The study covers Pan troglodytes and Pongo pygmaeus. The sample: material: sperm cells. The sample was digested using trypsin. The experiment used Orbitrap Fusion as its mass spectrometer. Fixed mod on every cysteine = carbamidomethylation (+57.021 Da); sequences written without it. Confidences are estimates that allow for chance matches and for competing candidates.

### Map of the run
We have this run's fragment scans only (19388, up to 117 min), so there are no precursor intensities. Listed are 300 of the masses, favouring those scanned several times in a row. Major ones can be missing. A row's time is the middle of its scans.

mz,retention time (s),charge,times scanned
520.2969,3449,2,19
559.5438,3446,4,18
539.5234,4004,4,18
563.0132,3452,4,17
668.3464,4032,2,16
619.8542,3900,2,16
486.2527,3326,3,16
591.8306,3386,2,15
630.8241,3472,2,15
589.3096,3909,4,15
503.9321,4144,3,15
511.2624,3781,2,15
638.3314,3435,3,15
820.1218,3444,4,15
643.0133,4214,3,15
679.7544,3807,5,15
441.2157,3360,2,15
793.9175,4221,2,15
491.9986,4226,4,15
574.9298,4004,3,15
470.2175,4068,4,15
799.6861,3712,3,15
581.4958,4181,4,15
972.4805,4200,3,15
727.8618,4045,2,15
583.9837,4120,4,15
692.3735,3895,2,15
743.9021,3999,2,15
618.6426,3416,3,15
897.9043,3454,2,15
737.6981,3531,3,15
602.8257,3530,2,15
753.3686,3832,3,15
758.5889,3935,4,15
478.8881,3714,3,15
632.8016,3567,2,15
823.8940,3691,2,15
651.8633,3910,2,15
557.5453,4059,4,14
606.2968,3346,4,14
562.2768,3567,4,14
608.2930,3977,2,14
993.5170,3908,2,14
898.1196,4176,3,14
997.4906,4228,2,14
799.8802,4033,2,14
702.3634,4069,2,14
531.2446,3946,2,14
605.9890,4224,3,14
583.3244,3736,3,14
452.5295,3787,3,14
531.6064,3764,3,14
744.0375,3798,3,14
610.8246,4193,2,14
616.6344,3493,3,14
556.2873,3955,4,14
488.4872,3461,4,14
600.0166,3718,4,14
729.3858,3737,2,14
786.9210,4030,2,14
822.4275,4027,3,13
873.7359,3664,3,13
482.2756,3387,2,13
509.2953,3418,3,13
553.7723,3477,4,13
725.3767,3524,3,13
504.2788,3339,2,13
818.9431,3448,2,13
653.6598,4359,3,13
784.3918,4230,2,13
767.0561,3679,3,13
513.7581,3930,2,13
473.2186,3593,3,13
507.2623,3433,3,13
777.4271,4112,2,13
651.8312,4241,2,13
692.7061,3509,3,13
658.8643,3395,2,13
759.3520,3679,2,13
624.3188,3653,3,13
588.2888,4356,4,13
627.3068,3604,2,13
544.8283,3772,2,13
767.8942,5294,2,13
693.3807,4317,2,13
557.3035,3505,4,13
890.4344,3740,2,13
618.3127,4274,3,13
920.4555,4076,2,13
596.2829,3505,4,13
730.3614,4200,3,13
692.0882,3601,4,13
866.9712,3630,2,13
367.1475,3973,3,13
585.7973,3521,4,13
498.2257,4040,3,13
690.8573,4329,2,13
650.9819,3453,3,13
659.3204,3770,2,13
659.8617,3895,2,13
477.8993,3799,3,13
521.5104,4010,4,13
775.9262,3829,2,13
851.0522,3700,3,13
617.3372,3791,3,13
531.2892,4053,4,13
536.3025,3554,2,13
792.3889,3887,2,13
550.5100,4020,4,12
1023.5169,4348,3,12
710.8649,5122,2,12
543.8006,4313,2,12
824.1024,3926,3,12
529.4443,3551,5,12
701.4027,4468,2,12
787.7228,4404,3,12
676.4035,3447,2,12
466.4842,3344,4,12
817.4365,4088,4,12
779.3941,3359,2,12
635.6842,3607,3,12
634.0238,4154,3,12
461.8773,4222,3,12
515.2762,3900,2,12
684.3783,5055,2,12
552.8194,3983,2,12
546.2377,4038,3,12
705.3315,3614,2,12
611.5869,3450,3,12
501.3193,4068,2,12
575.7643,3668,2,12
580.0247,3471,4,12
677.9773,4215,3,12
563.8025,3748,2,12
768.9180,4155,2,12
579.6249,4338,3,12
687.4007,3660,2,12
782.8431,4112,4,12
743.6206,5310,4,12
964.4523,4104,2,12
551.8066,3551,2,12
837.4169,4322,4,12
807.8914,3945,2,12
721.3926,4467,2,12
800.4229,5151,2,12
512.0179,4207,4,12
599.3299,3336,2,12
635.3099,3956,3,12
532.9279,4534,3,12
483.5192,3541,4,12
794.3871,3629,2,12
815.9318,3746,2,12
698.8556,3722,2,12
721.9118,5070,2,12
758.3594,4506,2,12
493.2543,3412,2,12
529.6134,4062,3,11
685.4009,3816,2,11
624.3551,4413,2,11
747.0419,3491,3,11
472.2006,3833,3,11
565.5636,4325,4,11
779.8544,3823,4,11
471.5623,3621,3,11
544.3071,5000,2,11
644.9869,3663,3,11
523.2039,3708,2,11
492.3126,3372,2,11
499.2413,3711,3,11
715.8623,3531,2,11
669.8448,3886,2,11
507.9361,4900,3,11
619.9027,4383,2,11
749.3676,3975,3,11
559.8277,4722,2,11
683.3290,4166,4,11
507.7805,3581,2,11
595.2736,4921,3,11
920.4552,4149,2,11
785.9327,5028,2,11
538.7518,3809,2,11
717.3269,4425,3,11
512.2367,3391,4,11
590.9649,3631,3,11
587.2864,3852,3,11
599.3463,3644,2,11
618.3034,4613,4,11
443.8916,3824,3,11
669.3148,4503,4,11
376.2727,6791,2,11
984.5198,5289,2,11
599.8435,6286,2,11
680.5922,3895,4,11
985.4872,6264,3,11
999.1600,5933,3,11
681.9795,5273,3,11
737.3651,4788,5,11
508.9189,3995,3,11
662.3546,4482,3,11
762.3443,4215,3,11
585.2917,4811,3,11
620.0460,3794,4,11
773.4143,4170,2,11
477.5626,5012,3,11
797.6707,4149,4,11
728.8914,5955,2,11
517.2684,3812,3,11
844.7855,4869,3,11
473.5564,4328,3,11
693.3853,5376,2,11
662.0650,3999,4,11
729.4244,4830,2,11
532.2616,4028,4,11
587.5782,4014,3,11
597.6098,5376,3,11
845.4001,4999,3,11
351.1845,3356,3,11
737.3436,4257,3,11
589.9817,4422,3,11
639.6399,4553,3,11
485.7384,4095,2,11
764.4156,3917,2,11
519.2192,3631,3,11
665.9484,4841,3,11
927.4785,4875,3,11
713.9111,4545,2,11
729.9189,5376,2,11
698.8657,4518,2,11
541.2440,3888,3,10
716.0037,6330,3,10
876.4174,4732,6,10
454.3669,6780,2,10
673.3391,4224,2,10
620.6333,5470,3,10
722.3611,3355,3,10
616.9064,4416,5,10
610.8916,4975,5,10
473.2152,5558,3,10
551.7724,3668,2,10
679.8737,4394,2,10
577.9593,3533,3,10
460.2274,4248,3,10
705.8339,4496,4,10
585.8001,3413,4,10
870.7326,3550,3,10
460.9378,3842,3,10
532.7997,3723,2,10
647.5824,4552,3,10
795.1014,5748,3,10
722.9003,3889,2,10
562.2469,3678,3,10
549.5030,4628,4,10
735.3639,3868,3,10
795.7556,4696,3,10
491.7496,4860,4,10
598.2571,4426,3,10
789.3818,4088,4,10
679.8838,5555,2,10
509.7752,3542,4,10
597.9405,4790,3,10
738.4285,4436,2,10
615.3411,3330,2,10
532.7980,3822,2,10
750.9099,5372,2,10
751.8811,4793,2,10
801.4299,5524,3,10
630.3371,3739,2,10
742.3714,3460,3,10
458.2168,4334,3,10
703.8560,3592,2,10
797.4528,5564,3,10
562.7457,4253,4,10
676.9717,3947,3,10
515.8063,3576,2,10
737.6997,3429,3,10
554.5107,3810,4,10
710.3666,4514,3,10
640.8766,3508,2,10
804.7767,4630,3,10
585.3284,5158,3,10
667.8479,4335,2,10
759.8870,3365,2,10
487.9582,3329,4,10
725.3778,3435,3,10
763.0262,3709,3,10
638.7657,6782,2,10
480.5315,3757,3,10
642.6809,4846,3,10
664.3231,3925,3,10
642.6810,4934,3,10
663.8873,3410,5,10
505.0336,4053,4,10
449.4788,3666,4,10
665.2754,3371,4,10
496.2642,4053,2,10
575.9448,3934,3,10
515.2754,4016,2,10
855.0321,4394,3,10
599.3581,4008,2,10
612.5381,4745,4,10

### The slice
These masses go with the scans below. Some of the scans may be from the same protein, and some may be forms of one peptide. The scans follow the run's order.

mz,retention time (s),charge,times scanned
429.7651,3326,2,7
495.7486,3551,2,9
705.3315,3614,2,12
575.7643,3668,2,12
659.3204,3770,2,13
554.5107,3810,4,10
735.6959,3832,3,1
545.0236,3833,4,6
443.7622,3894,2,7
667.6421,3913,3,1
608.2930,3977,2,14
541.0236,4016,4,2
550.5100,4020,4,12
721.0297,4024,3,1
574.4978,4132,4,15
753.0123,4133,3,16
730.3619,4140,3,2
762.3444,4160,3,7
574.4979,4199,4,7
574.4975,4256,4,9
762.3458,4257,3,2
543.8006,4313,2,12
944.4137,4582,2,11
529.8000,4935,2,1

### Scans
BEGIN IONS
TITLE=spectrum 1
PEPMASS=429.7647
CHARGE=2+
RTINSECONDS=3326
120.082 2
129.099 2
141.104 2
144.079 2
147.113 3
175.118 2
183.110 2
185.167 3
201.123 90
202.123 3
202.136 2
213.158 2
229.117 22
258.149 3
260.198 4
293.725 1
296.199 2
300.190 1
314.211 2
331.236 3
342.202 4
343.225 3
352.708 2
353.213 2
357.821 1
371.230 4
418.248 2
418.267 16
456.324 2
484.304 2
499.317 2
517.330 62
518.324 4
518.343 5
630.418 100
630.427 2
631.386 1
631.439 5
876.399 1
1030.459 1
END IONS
Candidates, best first: {"DLIVSALK": "confident"}
From: AKAP4 isoform 1 (CK820_G0047716, A0A2J8JH75)
Fragment matches:
- y1, 147.11
- int(IV-CO), 185.17
- a2, 201.12
- int(IV), 213.16
- b2, 229.12
- y2, 260.20
- int(IVS), 300.19
- a3, 314.21
- y3, 331.24
- b3, 342.20
- int(IVSA), 371.23
- y4, 418.27
- y5-H2O, 499.32
- y5, 517.33
- y6, 630.42

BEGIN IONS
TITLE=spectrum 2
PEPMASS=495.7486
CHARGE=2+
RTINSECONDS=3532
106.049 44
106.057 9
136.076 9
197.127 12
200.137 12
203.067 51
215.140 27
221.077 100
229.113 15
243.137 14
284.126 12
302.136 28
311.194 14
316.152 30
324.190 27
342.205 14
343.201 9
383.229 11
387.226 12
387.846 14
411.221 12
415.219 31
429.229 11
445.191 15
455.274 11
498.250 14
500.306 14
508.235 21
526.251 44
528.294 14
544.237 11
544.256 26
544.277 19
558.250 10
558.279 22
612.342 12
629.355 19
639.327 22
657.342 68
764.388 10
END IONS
Candidates, best first: {"EIVSDLIDS": "confident"}
From: AKAP4 isoform 1 (CK820_G0047716, A0A2J8JH75)
Fragment matches:
- y1, 106.05
- y2-H2O, 203.07
- a2, 215.14
- y2, 221.08
- b2, 243.14
- int(VSD), 302.14
- y3-H2O, 316.15
- b3-H2O, 324.19
- b3, 342.21
- b4-H2O, 411.22
- int(IVSD), 415.22
- b4, 429.23
- b5-H2O, 526.25
- b5, 544.26
- b6-H2O, 639.33
- b6, 657.34

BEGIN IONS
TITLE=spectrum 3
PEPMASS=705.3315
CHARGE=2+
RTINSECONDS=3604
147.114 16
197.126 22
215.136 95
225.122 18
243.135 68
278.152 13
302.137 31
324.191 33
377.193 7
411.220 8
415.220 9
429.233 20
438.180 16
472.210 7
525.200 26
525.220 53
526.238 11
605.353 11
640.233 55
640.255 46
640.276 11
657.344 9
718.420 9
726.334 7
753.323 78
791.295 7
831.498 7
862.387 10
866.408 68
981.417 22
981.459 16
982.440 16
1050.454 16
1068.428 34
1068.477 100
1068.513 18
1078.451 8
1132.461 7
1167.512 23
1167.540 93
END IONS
Against scan 2, the neutral mass is about 419.17 Da heavier. Recurring here: that scan's b2, b4 and b6. Shifted by that mass: scan 2's y1 to 525.22 (y4 here), y2 to 640.23 (y5 here).
Candidates, best first: {"EIVSDLIDSCMK": "confident"}
From: AKAP4 isoform 1 (CK820_G0047716, A0A2J8JH75)
Fragment matches:
- y1, 147.11
- a2, 215.14
- b2-H2O, 225.12
- b2, 243.14
- y2, 278.15
- b3-H2O, 324.19
- b4-H2O, 411.22
- int(IVSD), 415.22
- b4, 429.23
- y3, 438.18
- y4, 525.22
- y5, 640.23
- b6, 657.34
- y6, 753.32
- y7, 866.41
- y9-H2O, 1050.45
- y9, 1068.48
- y10, 1167.54

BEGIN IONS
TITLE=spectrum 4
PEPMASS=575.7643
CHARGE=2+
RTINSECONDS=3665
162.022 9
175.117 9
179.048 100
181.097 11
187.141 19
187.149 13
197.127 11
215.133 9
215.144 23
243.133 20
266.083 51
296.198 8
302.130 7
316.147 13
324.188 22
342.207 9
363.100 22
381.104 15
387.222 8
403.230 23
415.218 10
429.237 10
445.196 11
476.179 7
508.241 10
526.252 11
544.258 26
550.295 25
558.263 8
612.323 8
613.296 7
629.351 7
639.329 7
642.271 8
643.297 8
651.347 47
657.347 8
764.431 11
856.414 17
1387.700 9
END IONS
Relative to scan 2, this peptide measures about 160.03 Da heavier. The peaks in common include scan 2's b2, b3, b4, b5 and b6. Moved by the same mass: scan 2's y1 to 266.08 (y2 here), y2 to 381.10 (y3 here).
Candidates, best first: {"EIVSDLIDSC": "confident"}
From: AKAP4 isoform 1 (CK820_G0047716, A0A2J8JH75)
Fragment matches:
- y1, 179.05
- b2, 243.13
- y2, 266.08
- b3-H2O, 324.19
- b3, 342.21
- y3-H2O, 363.10
- y3, 381.10
- int(IVSD), 415.22
- b4, 429.24
- y4-H2O, 476.18
- b5-H2O, 526.25
- b5, 544.26
- a6, 629.35
- b6-H2O, 639.33
- b6, 657.35

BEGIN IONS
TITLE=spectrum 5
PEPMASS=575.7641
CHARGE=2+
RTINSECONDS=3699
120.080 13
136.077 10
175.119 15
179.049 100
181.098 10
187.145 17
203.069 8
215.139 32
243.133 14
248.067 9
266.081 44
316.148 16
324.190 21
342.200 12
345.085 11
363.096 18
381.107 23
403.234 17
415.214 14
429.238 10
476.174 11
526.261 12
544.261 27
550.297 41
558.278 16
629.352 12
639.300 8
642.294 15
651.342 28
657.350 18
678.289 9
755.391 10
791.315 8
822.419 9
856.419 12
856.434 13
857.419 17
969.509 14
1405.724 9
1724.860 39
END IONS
Same precursor as scan 4. The peaks in common include that scan's b2, b3, b4, b5, b6, y1, y2 and y3.
Candidates, best first: {"EIVSDLIDSC": "confident"}
From: AKAP4 isoform 1 (CK820_G0047716, A0A2J8JH75)
Fragment matches:
- y1, 179.05
- int(SD), 203.07
- a2, 215.14
- b2, 243.13
- y2-H2O, 248.07
- y2, 266.08
- int(SDL), 316.15
- b3-H2O, 324.19
- b3, 342.20
- y3-H2O, 363.10
- y3, 381.11
- b4, 429.24
- y4-H2O, 476.17
- b5-H2O, 526.26
- b5, 544.26
- a6, 629.35
- b6, 657.35
- y7-H2O, 791.32

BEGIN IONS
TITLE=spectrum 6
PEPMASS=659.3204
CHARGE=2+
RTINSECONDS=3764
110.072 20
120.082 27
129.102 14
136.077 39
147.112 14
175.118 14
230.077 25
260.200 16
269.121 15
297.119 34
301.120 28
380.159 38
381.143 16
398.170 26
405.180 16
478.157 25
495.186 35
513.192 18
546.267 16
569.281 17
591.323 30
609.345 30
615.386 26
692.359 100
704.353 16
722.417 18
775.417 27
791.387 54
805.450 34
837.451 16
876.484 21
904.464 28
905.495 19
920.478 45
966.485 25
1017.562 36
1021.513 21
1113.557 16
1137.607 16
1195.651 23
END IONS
Candidates, best first: {"[-17.0265]-QNATDITEAMLK": "probable"}
From: AKAP4 isoform 1 (CK820_G0047716, A0A2J8JH75)
Fragment matches:
- y1-H2O, 129.10
- y1, 147.11
- y2, 260.20
- a3, 269.12
- b3, 297.12
- b4-H2O, 380.16
- b4-NH3, 381.14
- b4, 398.17
- b5-H2O, 495.19
- b5, 513.19
- y5, 591.32
- y6, 692.36
- y7, 805.45
- y8, 920.48
- y9, 1021.51

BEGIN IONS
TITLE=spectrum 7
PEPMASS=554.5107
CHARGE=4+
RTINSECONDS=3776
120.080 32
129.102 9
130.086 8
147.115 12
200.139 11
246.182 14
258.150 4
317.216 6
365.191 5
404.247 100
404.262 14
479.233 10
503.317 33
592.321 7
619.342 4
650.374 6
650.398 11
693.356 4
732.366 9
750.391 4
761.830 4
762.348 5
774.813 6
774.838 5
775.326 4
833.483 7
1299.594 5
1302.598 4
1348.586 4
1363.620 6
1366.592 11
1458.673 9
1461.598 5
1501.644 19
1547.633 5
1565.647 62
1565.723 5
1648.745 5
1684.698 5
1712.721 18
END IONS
Candidates, best first: {"NLHNITGVLM[+15.9949]TDSDFVSAVK plus a calcium ion in place of two protons (+37.947 Da), site not determined": "probable"}
From: AKAP4 isoform 1 (CK820_G0047716, A0A2J8JH75)
Fragment matches:
- immonium F, 120.08
- y1-H2O, 129.10
- y1-NH3, 130.09
- y1, 147.12
- a2, 200.14
- y2, 246.18
- y3, 317.22
- b3, 365.19
- y4, 404.25
- b4, 479.23
- y5, 503.32
- b5, 592.32
- y6, 650.40
- b6, 693.36
- b7-H2O, 732.37
- b7, 750.39
- y14²⁺, 761.83
- b14-NH3²⁺, 774.81
- b12-CH4SO, 1299.59
- y12-H2O, 1348.59
- b12, 1363.62
- y12, 1366.59
- y14-CH4SO, 1458.67
- b14-H2O, 1547.63
- b14, 1565.65
- b15, 1712.72

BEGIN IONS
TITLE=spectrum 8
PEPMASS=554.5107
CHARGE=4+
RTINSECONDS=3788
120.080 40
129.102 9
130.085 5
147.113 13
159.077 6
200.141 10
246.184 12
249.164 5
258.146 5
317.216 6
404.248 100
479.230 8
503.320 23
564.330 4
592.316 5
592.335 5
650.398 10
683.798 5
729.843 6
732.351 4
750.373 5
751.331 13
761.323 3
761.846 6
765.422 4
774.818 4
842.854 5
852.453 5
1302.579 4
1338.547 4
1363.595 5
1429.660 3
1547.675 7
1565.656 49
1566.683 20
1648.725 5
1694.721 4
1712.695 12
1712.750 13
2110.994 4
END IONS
The same precursor as scan 7 and at about the same time. Recurring here: scan 7's b15, y1, y2, y3, y4, y5, y6 and y14²⁺.
Candidates, best first: {"NLHNITGVLM[+15.9949]TDSDFVSAVK and a calcium ion in place of two protons (+37.947 Da), position not fixed by the fragments": "probable"}
From: AKAP4 isoform 1 (CK820_G0047716, A0A2J8JH75)
Fragment matches:
- immonium F, 120.08
- y1-H2O, 129.10
- y1-NH3, 130.09
- y1, 147.11
- int(TG), 159.08
- a2, 200.14
- y2, 246.18
- int(TGV), 258.15
- y3, 317.22
- y4, 404.25
- b4, 479.23
- y5, 503.32
- a5, 564.33
- b5, 592.32
- y6, 650.40
- y12²⁺, 683.80
- y14-CH4SO²⁺, 729.84
- y14²⁺, 761.85
- y7, 765.42
- b14-NH3²⁺, 774.82
- y8, 852.45
- b12, 1363.60
- b14-H2O, 1547.68
- b14, 1565.66
- b15-CH4SO, 1648.73
- b15-H2O, 1694.72
- b15, 1712.75

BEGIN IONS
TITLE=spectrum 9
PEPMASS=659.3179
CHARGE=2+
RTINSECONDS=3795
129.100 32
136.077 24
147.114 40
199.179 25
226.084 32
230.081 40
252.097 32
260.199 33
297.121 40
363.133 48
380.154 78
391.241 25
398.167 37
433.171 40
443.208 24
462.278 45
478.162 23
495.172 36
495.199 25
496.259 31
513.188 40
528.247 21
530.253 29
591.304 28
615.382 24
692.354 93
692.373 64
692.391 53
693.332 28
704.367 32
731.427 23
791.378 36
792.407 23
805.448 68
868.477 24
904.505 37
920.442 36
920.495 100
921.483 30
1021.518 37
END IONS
Same precursor as scan 6. Shared peaks include scan 6's b3, b4, y1, y2, y6, y7, y8 and y9.
Candidates, best first: {"[-17.0265]-QNATDITEAMLK": "confident"}
From: AKAP4 isoform 1 (CK820_G0047716, A0A2J8JH75)
Fragment matches:
- y1, 147.11
- b2, 226.08
- y2, 260.20
- b3, 297.12
- b4-H2O, 380.15
- y3, 391.24
- b4, 398.17
- y4, 462.28
- y6, 692.37
- y7, 805.45
- y8, 920.50
- y9, 1021.52

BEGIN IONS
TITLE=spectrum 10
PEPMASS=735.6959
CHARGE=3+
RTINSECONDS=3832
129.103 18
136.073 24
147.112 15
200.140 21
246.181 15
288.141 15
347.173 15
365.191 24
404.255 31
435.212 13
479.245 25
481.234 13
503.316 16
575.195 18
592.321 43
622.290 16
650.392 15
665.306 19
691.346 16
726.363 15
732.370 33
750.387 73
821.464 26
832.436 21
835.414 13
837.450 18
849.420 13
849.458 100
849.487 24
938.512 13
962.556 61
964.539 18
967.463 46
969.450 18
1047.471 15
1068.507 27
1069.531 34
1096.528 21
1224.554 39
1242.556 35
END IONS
Relative to scan 7, the neutral mass is about 9.95 Da lighter. The peaks in common include scan 7's b4, b5, b7, y1, y2, y4, y5 and y6.
Candidates, best first: {"NLHNITGVLM[+15.9949]T[+27.9949]DSDFVSAVK": "likely", "NLHNITGVLM[+15.9949]TDS[+27.9949]DFVSAVK": "unlikely"}
From: AKAP4 isoform 1 (CK820_G0047716, A0A2J8JH75)
Fragment matches under the best match:
- y1-H2O, 129.10
- y1, 147.11
- a2, 200.14
- y2, 246.18
- b3, 365.19
- y4, 404.26
- b4, 479.25
- y5, 503.32
- b5, 592.32
- y11²⁺, 622.29
- y6, 650.39
- b7-H2O, 732.37
- b7, 750.39
- a8, 821.46
- b8-NH3, 832.44
- y8-NH3, 835.41
- b8, 849.46
- b9, 962.56
- y9, 967.46
- y10, 1096.53

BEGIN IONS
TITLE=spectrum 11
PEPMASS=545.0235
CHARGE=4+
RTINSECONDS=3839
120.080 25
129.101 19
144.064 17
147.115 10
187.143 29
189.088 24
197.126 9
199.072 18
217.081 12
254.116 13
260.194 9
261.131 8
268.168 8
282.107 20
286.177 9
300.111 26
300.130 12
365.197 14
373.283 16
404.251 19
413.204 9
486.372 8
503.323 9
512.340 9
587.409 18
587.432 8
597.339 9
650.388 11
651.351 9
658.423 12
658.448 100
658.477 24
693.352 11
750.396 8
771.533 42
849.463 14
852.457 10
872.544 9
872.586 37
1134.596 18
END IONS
Compared with scan 7, this peptide measures about 37.95 Da lighter. Shared peaks include that scan's b3, b7, y1, y4, y5 and y6.
Candidates, best first: {"NLHNITGVLM[+15.9949]TDSDFVSAVK": "probable"}
From: AKAP4 isoform 1 (CK820_G0047716, A0A2J8JH75)
Fragment matches:
- immonium F, 120.08
- y1, 147.12
- b3, 365.20
- y4, 404.25
- y5, 503.32
- y6, 650.39
- b7, 750.40
- b8, 849.46
- y8, 852.46

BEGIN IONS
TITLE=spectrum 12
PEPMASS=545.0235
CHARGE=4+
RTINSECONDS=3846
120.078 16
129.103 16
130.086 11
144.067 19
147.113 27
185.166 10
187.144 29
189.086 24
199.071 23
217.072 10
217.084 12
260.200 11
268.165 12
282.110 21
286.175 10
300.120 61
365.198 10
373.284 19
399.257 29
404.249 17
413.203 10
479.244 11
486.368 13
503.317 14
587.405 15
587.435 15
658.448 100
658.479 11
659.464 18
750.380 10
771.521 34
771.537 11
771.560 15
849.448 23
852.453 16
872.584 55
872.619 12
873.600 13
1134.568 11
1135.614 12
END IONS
The same precursor as scan 11 and at about the same time. Shared peaks include scan 11's b3, b7, b8, y1, y4, y5 and y8.
Candidates, best first: {"NLHNITGVLM[+15.9949]TDSDFVSAVK": "probable"}
From: AKAP4 isoform 1 (CK820_G0047716, A0A2J8JH75)
Fragment matches:
- y1-H2O, 129.10
- y1-NH3, 130.09
- y1, 147.11
- b3, 365.20
- y4, 404.25
- b4, 479.24
- y5, 503.32
- b7, 750.38
- b8, 849.45
- y8, 852.45

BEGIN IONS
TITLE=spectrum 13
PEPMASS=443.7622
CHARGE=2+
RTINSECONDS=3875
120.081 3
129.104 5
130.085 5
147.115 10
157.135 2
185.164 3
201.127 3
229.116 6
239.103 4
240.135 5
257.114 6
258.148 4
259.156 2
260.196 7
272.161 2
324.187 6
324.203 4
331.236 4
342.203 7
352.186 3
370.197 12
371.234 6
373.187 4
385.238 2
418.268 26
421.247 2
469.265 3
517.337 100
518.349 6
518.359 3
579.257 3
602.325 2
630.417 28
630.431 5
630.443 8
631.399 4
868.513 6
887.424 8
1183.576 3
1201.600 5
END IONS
Against scan 1, this peptide measures about 28.00 Da heavier. Shared peaks include scan 1's y1, y2, y3, y4, y5 and y6. Moved by the same mass: scan 1's b2 to 257.11, b3 to 370.20.
Candidates, best first: {"[+27.9949]-DLIVSALK": "likely"}
From: AKAP4 isoform 1 (CK820_G0047716, A0A2J8JH75), if the peptide is right
Fragment matches:
- y1-NH3, 130.09
- y1, 147.12
- y4-NH3²⁺, 201.13
- a2, 229.12
- b2-H2O, 239.10
- b2, 257.11
- y2, 260.20
- int(SAL), 272.16
- y3, 331.24
- a3, 342.20
- b3-H2O, 352.19
- b3, 370.20
- y4, 418.27
- b4, 469.27
- y5, 517.34
- y6, 630.42

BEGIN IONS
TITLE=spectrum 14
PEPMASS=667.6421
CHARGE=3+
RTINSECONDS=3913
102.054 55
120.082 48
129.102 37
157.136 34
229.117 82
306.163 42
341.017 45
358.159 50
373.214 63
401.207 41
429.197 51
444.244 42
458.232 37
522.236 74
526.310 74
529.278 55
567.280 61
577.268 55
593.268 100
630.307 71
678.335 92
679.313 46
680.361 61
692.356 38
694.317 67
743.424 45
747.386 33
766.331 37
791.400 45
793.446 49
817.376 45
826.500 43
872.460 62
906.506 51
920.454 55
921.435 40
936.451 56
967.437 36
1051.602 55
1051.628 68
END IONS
Candidates, best first: {"IASEMAYEAVELTAAEM[+15.9949]R": "likely", "IASEM[+15.9949]AYEAVELTAAEMR": "unlikely"}
From: AKAP4 isoform 1 (CK820_G0047716, A0A2J8JH75)
Fragment matches under the best match:
- immonium E, 102.05
- a2, 157.14
- b4, 401.21
- y4, 522.24
- y15³⁺, 577.27
- y5, 593.27
- y6, 694.32
- b7, 766.33
- y8, 936.45

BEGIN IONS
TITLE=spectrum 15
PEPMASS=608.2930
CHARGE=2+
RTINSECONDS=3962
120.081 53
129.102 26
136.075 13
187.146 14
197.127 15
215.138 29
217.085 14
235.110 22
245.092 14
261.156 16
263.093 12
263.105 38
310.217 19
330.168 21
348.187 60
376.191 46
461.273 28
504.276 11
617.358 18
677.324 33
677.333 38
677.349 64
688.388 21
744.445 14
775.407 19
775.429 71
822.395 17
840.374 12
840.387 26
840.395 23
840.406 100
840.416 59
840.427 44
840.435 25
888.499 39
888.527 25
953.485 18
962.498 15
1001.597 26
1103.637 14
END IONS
Candidates, best first: {"[+27.9949]-SFLYSELSNK": "possible", "S[+27.9949]FLYSELSNK": "possible"}
From: AKAP4 isoform 1 (CK820_G0047716, A0A2J8JH75)
Fragment matches under the best match:
- immonium F, 120.08
- y1-H2O, 129.10
- immonium Y, 136.08
- a2, 235.11
- b2-H2O, 245.09
- y2, 261.16
- b2, 263.11
- y6-H2O²⁺, 330.17
- y3, 348.19
- b3, 376.19
- y4, 461.27
- y6, 677.35
- y7-H2O, 822.40
- y7, 840.41
- y8, 953.49

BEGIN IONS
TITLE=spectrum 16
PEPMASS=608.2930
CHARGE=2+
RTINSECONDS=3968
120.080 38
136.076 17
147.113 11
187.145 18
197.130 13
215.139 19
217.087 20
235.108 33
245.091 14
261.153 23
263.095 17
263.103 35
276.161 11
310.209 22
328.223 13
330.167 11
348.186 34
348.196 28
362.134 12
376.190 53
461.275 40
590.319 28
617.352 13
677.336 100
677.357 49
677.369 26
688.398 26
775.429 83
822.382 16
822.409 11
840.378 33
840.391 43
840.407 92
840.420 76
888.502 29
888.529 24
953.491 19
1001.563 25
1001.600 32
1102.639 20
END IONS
Candidates, best first: {"[+27.9949]-SFLYSELSNK": "possible", "S[+27.9949]FLYSELSNK": "unlikely"}
From: AKAP4 isoform 1 (CK820_G0047716, A0A2J8JH75)
Fragment matches under the best match:
- immonium F, 120.08
- immonium Y, 136.08
- y1, 147.11
- a2, 235.11
- b2-H2O, 245.09
- y2, 261.15
- b2, 263.10
- y6-H2O²⁺, 330.17
- y3, 348.19
- a3, 348.20
- b3, 376.19
- y4, 461.28
- y5, 590.32
- y6, 677.36
- y7-H2O, 822.41
- y7, 840.41
- y8, 953.49

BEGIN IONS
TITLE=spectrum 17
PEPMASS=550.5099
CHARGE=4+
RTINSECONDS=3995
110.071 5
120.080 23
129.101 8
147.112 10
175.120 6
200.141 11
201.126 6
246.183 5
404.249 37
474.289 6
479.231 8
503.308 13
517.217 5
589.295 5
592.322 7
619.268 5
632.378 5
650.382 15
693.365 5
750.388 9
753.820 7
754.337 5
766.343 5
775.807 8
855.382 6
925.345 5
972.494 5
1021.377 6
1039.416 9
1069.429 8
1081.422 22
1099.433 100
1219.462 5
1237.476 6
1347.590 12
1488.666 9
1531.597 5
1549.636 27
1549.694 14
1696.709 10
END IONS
Relative to scan 7, the neutral mass is about 16.00 Da lighter. Shared peaks include scan 7's b4, b5, b6, b7, y1, y2, y4 and y6. Shifted by that mass: scan 7's b12 to 1347.59, b14 to 1549.64, b15 to 1696.71.
Candidates, best first: {"NLHNITGVLMTDSDFVSAVK and a calcium ion in place of two protons (+37.947 Da), position not fixed by the fragments": "probable"}
From: AKAP4 isoform 1 (CK820_G0047716, A0A2J8JH75)
Fragment matches:
- immonium H, 110.07
- immonium F, 120.08
- y1-H2O, 129.10
- y1, 147.11
- a2, 200.14
- y2, 246.18
- y4, 404.25
- b4, 479.23
- b11-NH3²⁺, 589.30
- b5, 592.32
- y11²⁺, 619.27
- y6-H2O, 632.38
- y6, 650.38
- b6, 693.37
- b7, 750.39
- b14-H2O²⁺, 766.34
- b12, 1347.59
- y14-H2O, 1488.67
- b14, 1549.64
- b15, 1696.71

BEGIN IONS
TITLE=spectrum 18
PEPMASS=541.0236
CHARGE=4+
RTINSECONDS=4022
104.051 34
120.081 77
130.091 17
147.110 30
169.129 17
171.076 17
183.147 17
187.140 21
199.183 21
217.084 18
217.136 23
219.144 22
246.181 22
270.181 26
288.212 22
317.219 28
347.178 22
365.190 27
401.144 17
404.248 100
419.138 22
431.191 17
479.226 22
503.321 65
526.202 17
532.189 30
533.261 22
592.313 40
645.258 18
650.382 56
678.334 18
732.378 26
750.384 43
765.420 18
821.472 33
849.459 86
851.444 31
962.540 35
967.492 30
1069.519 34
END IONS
Compared with scan 11, this peptide measures about 16.00 Da lighter. Recurring here: scan 11's b3, b7, b8, y4, y5 and y6.
Candidates, best first: {"NLHNITGVLMTDSDFVSAVK": "confident"}
From: AKAP4 isoform 1 (CK820_G0047716, A0A2J8JH75)
Fragment matches:
- immonium M, 104.05
- immonium F, 120.08
- y2, 246.18
- int(GVL), 270.18
- y3, 317.22
- b3-H2O, 347.18
- b3, 365.19
- y4, 404.25
- int(TDSD), 419.14
- y5, 503.32
- b5, 592.31
- y6, 650.38
- b7-H2O, 732.38
- b7, 750.38
- y7, 765.42
- b8, 849.46
- b9, 962.54
- y9, 967.49

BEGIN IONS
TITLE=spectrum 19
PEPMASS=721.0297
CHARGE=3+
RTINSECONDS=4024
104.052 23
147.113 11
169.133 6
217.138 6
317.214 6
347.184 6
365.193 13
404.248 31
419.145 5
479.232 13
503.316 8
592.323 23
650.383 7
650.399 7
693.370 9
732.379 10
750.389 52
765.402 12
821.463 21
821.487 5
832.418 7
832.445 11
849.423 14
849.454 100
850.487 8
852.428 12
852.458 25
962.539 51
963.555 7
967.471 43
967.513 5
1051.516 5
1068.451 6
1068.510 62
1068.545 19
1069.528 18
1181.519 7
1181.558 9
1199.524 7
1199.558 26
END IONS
The same neutral mass as scan 18, in a different charge state and at about the same time. The peaks in common include scan 18's b8, b9, y3, y4, y5, y6, y7 and y9.
Candidates, best first: {"NLHNITGVLMTDSDFVSAVK": "confident"}
From: AKAP4 isoform 1 (CK820_G0047716, A0A2J8JH75)
Fragment matches:
- immonium M, 104.05
- y1, 147.11
- y3, 317.21
- b6²⁺, 347.18
- b3, 365.19
- y4, 404.25
- b4, 479.23
- y5, 503.32
- b5, 592.32
- y6, 650.38
- b6, 693.37
- b7-H2O, 732.38
- b7, 750.39
- y7, 765.40
- a8, 821.46
- b8-NH3, 832.42
- b8, 849.45
- y8, 852.46
- b9, 962.54
- y9, 967.47
- y10, 1068.51
- y11-H2O, 1181.56
- y11, 1199.56

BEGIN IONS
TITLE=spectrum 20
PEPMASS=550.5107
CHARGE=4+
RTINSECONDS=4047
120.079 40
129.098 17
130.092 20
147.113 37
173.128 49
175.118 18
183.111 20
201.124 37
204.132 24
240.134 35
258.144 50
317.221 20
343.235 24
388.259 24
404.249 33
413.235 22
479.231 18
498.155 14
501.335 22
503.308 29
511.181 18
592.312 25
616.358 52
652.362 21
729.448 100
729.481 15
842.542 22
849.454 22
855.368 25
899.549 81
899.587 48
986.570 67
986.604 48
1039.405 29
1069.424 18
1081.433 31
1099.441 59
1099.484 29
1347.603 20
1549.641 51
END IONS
Candidates, best first: {"NLHNITGVLMTDSDFVSAVK, carrying a calcium ion in place of two protons (+37.947 Da) at an undetermined site": "possible"}
From: AKAP4 isoform 1 (CK820_G0047716, A0A2J8JH75), if the peptide is right
Fragment matches:
- immonium F, 120.08
- y1, 147.11
- y3, 317.22
- y4, 404.25
- b4, 479.23
- b5, 592.31
- b8, 849.45
- b12, 1347.60
- b14, 1549.64

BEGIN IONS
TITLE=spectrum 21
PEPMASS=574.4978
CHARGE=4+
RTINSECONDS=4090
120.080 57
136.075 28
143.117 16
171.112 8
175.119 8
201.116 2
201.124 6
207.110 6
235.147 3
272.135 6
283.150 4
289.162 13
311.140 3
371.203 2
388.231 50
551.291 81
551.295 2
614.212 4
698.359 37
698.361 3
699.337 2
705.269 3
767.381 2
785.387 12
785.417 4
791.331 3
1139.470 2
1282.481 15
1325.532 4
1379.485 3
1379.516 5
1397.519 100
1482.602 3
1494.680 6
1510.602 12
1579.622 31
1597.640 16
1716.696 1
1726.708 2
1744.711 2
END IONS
Candidates, best first: {"AVISPDGECSIDDLSFYVNR plus a calcium ion in place of two protons (+37.947 Da), site not determined": "possible"}
From: AKAP4 isoform 1 (CK820_G0047716, A0A2J8JH75), if the peptide is right
Fragment matches:
- immonium F, 120.08
- immonium Y, 136.08
- a2, 143.12
- b2, 171.11
- y1, 175.12
- int(IS), 201.12
- y2-NH3, 272.14
- y2, 289.16
- int(FY), 311.14
- y3-NH3, 371.20
- y3, 388.23
- y4, 551.30
- y5, 698.36
- y6-H2O, 767.38
- y6, 785.39
- b12, 1282.48
- b13-H2O, 1379.52
- b13, 1397.52
- a14, 1482.60
- b14, 1510.60
- b15-H2O, 1579.62
- b15, 1597.64
- b16-H2O, 1726.71
- b16, 1744.71

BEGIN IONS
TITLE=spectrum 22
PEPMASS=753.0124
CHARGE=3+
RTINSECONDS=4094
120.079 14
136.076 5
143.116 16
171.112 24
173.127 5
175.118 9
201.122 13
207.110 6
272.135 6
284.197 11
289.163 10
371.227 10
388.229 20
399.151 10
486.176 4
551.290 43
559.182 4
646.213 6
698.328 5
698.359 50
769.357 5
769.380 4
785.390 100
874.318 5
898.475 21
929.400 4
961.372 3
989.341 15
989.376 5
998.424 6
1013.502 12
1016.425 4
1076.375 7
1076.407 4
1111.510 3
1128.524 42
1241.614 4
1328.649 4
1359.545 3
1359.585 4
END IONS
Candidates, best first: {"AVISPDGECSIDDLSFYVNR": "confident"}
From: AKAP4 isoform 1 (CK820_G0047716, A0A2J8JH75)
Fragment matches:
- immonium F, 120.08
- immonium Y, 136.08
- a2, 143.12
- b2, 171.11
- int(IS-CO), 173.13
- y1, 175.12
- int(IS), 201.12
- y2-NH3, 272.14
- b3, 284.20
- y2, 289.16
- b4, 371.23
- y3, 388.23
- int(PDGE), 399.15
- y4, 551.29
- int(PDGEC), 559.18
- int(PDGECS), 646.21
- y5, 698.36
- y6, 785.39
- y7, 898.48
- b9, 929.40
- b10-H2O, 998.42
- y8, 1013.50
- b10, 1016.43
- b11-H2O, 1111.51
- y9, 1128.52
- y10, 1241.61
- y11, 1328.65

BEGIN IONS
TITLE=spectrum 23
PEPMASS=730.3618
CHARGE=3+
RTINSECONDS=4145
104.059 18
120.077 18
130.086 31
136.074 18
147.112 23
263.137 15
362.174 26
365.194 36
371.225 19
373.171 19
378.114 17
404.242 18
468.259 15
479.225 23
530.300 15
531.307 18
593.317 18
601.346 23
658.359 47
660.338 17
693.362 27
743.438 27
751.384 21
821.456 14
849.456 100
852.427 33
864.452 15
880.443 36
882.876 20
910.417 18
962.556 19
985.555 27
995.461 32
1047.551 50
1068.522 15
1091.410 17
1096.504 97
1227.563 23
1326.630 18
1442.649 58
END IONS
Candidates, best first: {"NLHNITGVLMTDS[+27.9949]DFVSAVK": "unlikely", "NLHNITGVLMTDSDFVS[+27.9949]AVK": "unlikely"}
From: AKAP4 isoform 1 (CK820_G0047716, A0A2J8JH75), if the peptide is right
Fragment matches under the best match:
- y1-NH3, 130.09
- y1, 147.11
- b3, 365.19
- b6, 693.36
- a8, 821.46
- b8, 849.46
- y8, 880.44
- b9, 962.56
- y9, 995.46
- y10, 1096.50
- y11, 1227.56

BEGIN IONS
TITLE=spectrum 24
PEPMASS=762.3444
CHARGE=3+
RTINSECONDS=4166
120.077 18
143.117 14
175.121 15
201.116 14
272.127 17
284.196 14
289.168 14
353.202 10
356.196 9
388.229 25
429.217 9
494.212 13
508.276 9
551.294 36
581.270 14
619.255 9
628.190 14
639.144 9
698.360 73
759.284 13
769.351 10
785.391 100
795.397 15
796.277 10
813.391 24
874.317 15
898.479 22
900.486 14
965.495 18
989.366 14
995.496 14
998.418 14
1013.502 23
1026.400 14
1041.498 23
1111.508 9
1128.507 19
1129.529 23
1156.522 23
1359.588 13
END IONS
Candidates, best first: unassigned

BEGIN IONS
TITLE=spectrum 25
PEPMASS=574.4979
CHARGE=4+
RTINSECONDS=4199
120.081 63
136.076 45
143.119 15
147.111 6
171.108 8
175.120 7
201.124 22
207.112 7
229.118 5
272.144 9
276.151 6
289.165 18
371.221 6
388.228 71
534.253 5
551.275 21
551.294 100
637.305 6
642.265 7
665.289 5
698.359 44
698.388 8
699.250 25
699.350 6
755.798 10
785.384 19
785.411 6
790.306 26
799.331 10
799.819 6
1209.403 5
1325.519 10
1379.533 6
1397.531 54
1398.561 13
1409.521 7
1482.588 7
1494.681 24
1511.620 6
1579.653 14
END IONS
Candidates, best first: {"AVISPDGECSIDDLSFYVNR, carrying a potassium ion in place of a proton (+37.956 Da) at an undetermined site": "possible"}
From: AKAP4 isoform 1 (CK820_G0047716, A0A2J8JH75), if the peptide is right
Fragment matches:
- immonium F, 120.08
- immonium Y, 136.08
- a2, 143.12
- y1, 175.12
- int(IS), 201.12
- int(DL), 229.12
- y4²⁺, 276.15
- y2, 289.17
- y3, 388.23
- y4, 551.29
- y5, 698.36
- y6, 785.38
- b13-H2O, 1379.53
- b13, 1397.53
- b15-H2O, 1579.65

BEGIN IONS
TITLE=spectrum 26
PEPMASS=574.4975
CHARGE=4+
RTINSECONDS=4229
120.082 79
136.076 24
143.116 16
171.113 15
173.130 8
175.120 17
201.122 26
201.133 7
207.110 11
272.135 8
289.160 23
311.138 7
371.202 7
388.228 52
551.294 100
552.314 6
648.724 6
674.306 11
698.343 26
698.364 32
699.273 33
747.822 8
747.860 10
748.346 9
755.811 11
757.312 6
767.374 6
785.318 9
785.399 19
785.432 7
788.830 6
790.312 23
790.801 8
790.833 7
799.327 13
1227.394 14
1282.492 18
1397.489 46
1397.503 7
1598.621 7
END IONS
Candidates, best first: {"AVISPDGECSIDDLSFYVNR and a potassium ion in place of a proton (+37.956 Da), position not fixed by the fragments": "possible"}
From: AKAP4 isoform 1 (CK820_G0047716, A0A2J8JH75), if the peptide is right
Fragment matches:
- immonium F, 120.08
- immonium Y, 136.08
- a2, 143.12
- b2, 171.11
- int(IS-CO), 173.13
- y1, 175.12
- int(IS), 201.12
- y2-NH3, 272.14
- y2, 289.16
- int(FY), 311.14
- y3-NH3, 371.20
- y3, 388.23
- y4, 551.29
- y5, 698.36
- y6-H2O, 767.37
- y6, 785.40
- b12, 1282.49
- b13, 1397.50

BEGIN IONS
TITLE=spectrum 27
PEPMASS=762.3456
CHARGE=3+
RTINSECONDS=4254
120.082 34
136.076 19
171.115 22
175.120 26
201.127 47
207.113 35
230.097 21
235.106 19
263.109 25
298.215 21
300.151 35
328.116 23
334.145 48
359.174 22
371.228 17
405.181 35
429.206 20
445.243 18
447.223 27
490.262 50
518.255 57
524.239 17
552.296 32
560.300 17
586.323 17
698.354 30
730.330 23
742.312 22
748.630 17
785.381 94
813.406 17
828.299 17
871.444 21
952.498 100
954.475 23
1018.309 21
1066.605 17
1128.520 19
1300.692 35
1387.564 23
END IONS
Candidates, best first: {"AVISPDGECS[+27.9949]IDDLSFYVNR": "unlikely"}
From: AKAP4 isoform 1 (CK820_G0047716, A0A2J8JH75), if the peptide is right
Fragment matches:
- immonium F, 120.08
- immonium Y, 136.08
- b2, 171.12
- y1, 175.12
- b4, 371.23
- y5, 698.35
- y6, 785.38
- y9, 1128.52
- b13, 1387.56

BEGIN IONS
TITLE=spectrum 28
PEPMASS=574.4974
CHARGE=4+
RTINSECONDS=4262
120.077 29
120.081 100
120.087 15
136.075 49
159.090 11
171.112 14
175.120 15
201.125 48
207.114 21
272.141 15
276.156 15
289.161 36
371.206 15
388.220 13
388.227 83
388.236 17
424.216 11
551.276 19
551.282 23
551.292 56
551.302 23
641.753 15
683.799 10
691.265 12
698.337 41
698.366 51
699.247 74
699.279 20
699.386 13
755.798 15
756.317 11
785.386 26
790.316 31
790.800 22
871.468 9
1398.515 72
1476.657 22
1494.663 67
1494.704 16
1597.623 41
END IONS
Candidates, best first: {"AVISPDGECSIDDLSFYVNR, carrying a calcium ion in place of two protons (+37.947 Da) at an undetermined site": "possible"}
From: AKAP4 isoform 1 (CK820_G0047716, A0A2J8JH75), if the peptide is right
Fragment matches:
- immonium F, 120.08
- immonium Y, 136.08
- b2, 171.11
- y1, 175.12
- y4²⁺, 276.16
- y2, 289.16
- y3-NH3, 371.21
- y3, 388.23
- y4, 551.29
- y11²⁺, 683.80
- y5, 698.37
- y6, 785.39
- b15, 1597.62

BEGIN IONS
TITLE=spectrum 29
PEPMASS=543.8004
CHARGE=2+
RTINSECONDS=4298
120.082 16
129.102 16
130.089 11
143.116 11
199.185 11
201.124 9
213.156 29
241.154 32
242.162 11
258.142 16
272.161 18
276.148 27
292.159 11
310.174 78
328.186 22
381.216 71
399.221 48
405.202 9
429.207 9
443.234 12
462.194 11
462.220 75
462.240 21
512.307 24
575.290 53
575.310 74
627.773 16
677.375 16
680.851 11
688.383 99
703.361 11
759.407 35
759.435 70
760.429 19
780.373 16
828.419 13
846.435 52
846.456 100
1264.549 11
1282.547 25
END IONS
Candidates, best first: {"[+27.9949]-LVSALIGEEK": "probable"}
From: AKAP4 isoform 1 (CK820_G0047716, A0A2J8JH75)
Fragment matches:
- y1-H2O, 129.10
- y1-NH3, 130.09
- a2, 213.16
- b2, 241.15
- y2-H2O, 258.14
- int(SAL), 272.16
- b3-H2O, 310.17
- b3, 328.19
- b4-H2O, 381.22
- b4, 399.22
- y3, 405.20
- y4, 462.22
- b5, 512.31
- y5, 575.31
- y6, 688.38
- y7, 759.44
- y8, 846.46

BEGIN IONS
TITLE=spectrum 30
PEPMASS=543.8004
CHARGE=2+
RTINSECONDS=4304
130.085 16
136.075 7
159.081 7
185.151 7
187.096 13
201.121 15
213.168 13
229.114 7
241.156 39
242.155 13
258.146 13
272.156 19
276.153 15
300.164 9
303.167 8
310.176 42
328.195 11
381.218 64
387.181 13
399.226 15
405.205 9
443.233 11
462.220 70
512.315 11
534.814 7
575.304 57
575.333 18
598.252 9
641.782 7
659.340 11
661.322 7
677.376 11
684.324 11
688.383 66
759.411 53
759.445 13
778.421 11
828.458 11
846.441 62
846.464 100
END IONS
Same precursor as scan 29 and at about the same time. Recurring here: that scan's b2, b4, b5, y3, y4, y5, y6 and y8.
Candidates, best first: {"[+27.9949]-LVSALIGEEK": "probable"}
From: AKAP4 isoform 1 (CK820_G0047716, A0A2J8JH75)
Fragment matches:
- y1-NH3, 130.09
- b2, 241.16
- y2-H2O, 258.15
- y2, 276.15
- b3-H2O, 310.18
- b4-H2O, 381.22
- y3-H2O, 387.18
- b4, 399.23
- y3, 405.21
- y4, 462.22
- b5, 512.32
- y5, 575.30
- y6, 688.38
- y7, 759.41
- y8-H2O, 828.46
- y8, 846.46

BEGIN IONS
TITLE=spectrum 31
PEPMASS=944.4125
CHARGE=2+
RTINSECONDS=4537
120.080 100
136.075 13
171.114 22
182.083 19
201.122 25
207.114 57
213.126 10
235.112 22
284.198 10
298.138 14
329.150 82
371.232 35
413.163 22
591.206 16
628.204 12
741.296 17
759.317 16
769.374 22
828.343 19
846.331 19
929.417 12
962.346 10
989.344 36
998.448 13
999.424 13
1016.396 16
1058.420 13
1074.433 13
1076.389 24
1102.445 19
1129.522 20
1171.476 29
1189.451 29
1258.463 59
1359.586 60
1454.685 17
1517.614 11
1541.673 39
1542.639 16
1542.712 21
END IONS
Against scan 22, this peptide measures about 369.20 Da lighter. The peaks in common include that scan's b2, b3, b4 and b9. Moved by the same mass: that scan's y4 to 182.08 (y1 here), y5 to 329.15 (y2 here), y9 to 759.32 (y6 here).
Candidates, best first: {"AVISPDGECSIDDLSFY": "confident"}
From: AKAP4 isoform 1 (CK820_G0047716, A0A2J8JH75)
Fragment matches:
- immonium F, 120.08
- immonium Y, 136.08
- b2, 171.11
- y1, 182.08
- int(IS), 201.12
- b3, 284.20
- y2, 329.15
- b4, 371.23
- y6, 759.32
- b8, 769.37
- b9, 929.42
- b10-H2O, 998.45
- b11, 1129.52
- b13, 1359.59
- y13, 1517.61
- b15-H2O, 1541.67

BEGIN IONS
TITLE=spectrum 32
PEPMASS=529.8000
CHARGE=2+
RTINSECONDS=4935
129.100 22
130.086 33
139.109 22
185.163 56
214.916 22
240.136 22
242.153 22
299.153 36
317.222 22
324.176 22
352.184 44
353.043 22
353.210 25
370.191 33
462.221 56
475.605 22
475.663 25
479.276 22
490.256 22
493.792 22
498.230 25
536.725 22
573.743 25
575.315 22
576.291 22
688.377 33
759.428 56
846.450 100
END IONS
Compared with scan 29, the neutral mass is about 28.00 Da lighter. Shared peaks include that scan's y4, y5, y6, y7 and y8.
Candidates, best first: {"LVSALIGEEK": "probable"}
From: AKAP4 isoform 1 (CK820_G0047716, A0A2J8JH75)
Fragment matches:
- y1-NH3, 130.09
- a2, 185.16
- y4, 462.22
- y5, 575.32
- y6, 688.38
- y7, 759.43
- y8, 846.45

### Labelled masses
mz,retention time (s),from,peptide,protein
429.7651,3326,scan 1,DLIVSALK,AKAP4 isoform 1 (A0A2J8JH75)
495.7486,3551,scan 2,EIVSDLIDS,AKAP4 isoform 1 (A0A2J8JH75)
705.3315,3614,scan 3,EIVSDLIDSCMK,AKAP4 isoform 1 (A0A2J8JH75)
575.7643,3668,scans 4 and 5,EIVSDLIDSC,AKAP4 isoform 1 (A0A2J8JH75)
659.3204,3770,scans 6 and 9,[-17.0265]-QNATDITEAMLK,AKAP4 isoform 1 (A0A2J8JH75)
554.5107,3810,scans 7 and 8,"NLHNITGVLM[+15.9949]TDSDFVSAVK, carrying a calcium ion in place of two protons (+37.947 Da) at an undetermined site",AKAP4 isoform 1 (A0A2J8JH75)
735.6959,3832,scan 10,NLHNITGVLM[+15.9949]T[+27.9949]DSDFVSAVK (site uncertain),AKAP4 isoform 1 (A0A2J8JH75)
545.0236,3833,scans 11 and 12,NLHNITGVLM[+15.9949]TDSDFVSAVK,AKAP4 isoform 1 (A0A2J8JH75)
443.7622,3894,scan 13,[+27.9949]-DLIVSALK (uncertain),"AKAP4 isoform 1 (A0A2J8JH75), if the peptide is right"
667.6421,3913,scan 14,IASEMAYEAVELTAAEM[+15.9949]R (site uncertain),AKAP4 isoform 1 (A0A2J8JH75)
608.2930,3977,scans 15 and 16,[+27.9949]-SFLYSELSNK (site uncertain),AKAP4 isoform 1 (A0A2J8JH75)
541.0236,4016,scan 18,NLHNITGVLMTDSDFVSAVK,AKAP4 isoform 1 (A0A2J8JH75)
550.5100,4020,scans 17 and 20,"NLHNITGVLMTDSDFVSAVK plus a calcium ion in place of two protons (+37.947 Da), site not determined",AKAP4 isoform 1 (A0A2J8JH75)
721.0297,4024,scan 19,NLHNITGVLMTDSDFVSAVK,AKAP4 isoform 1 (A0A2J8JH75)
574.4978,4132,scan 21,"AVISPDGECSIDDLSFYVNR and a calcium ion in place of two protons (+37.947 Da), position not fixed by the fragments (only a guess)","AKAP4 isoform 1 (A0A2J8JH75), if the peptide is right"
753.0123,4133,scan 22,AVISPDGECSIDDLSFYVNR,AKAP4 isoform 1 (A0A2J8JH75)
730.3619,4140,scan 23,NLHNITGVLMTDS[+27.9949]DFVSAVK (only a guess),"AKAP4 isoform 1 (A0A2J8JH75), if the peptide is right"
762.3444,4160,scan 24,not assigned,-
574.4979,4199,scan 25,"AVISPDGECSIDDLSFYVNR, carrying a potassium ion in place of a proton (+37.956 Da) at an undetermined site (only a guess)","AKAP4 isoform 1 (A0A2J8JH75), if the peptide is right"
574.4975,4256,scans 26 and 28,"AVISPDGECSIDDLSFYVNR plus a potassium ion in place of a proton (+37.956 Da), site not determined (only a guess)","AKAP4 isoform 1 (A0A2J8JH75), if the peptide is right"
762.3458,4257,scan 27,AVISPDGECS[+27.9949]IDDLSFYVNR (only a guess),"AKAP4 isoform 1 (A0A2J8JH75), if the peptide is right"
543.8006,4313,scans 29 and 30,[+27.9949]-LVSALIGEEK,AKAP4 isoform 1 (A0A2J8JH75)
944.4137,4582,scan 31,AVISPDGECSIDDLSFY,AKAP4 isoform 1 (A0A2J8JH75)
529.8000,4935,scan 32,LVSALIGEEK,AKAP4 isoform 1 (A0A2J8JH75)

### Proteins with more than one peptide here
- Scans 1, 2, 3, 4, 5, 6, 7, 8, 9, 10, 11, 12, 14, 15, 16, 17, 18, 19, 22, 29, 30, 31 and 32: 11 peptides of AKAP4 isoform 1 (CK820_G0047716, A0A2J8JH75). These scans cover residues 204-223, 270-287, 300-309, 377-408, 417-428, 430-439 and 543-550 of its 854 residues. Scans 13, 20, 21, 23, 25, 26, 27 and 28 may belong here too.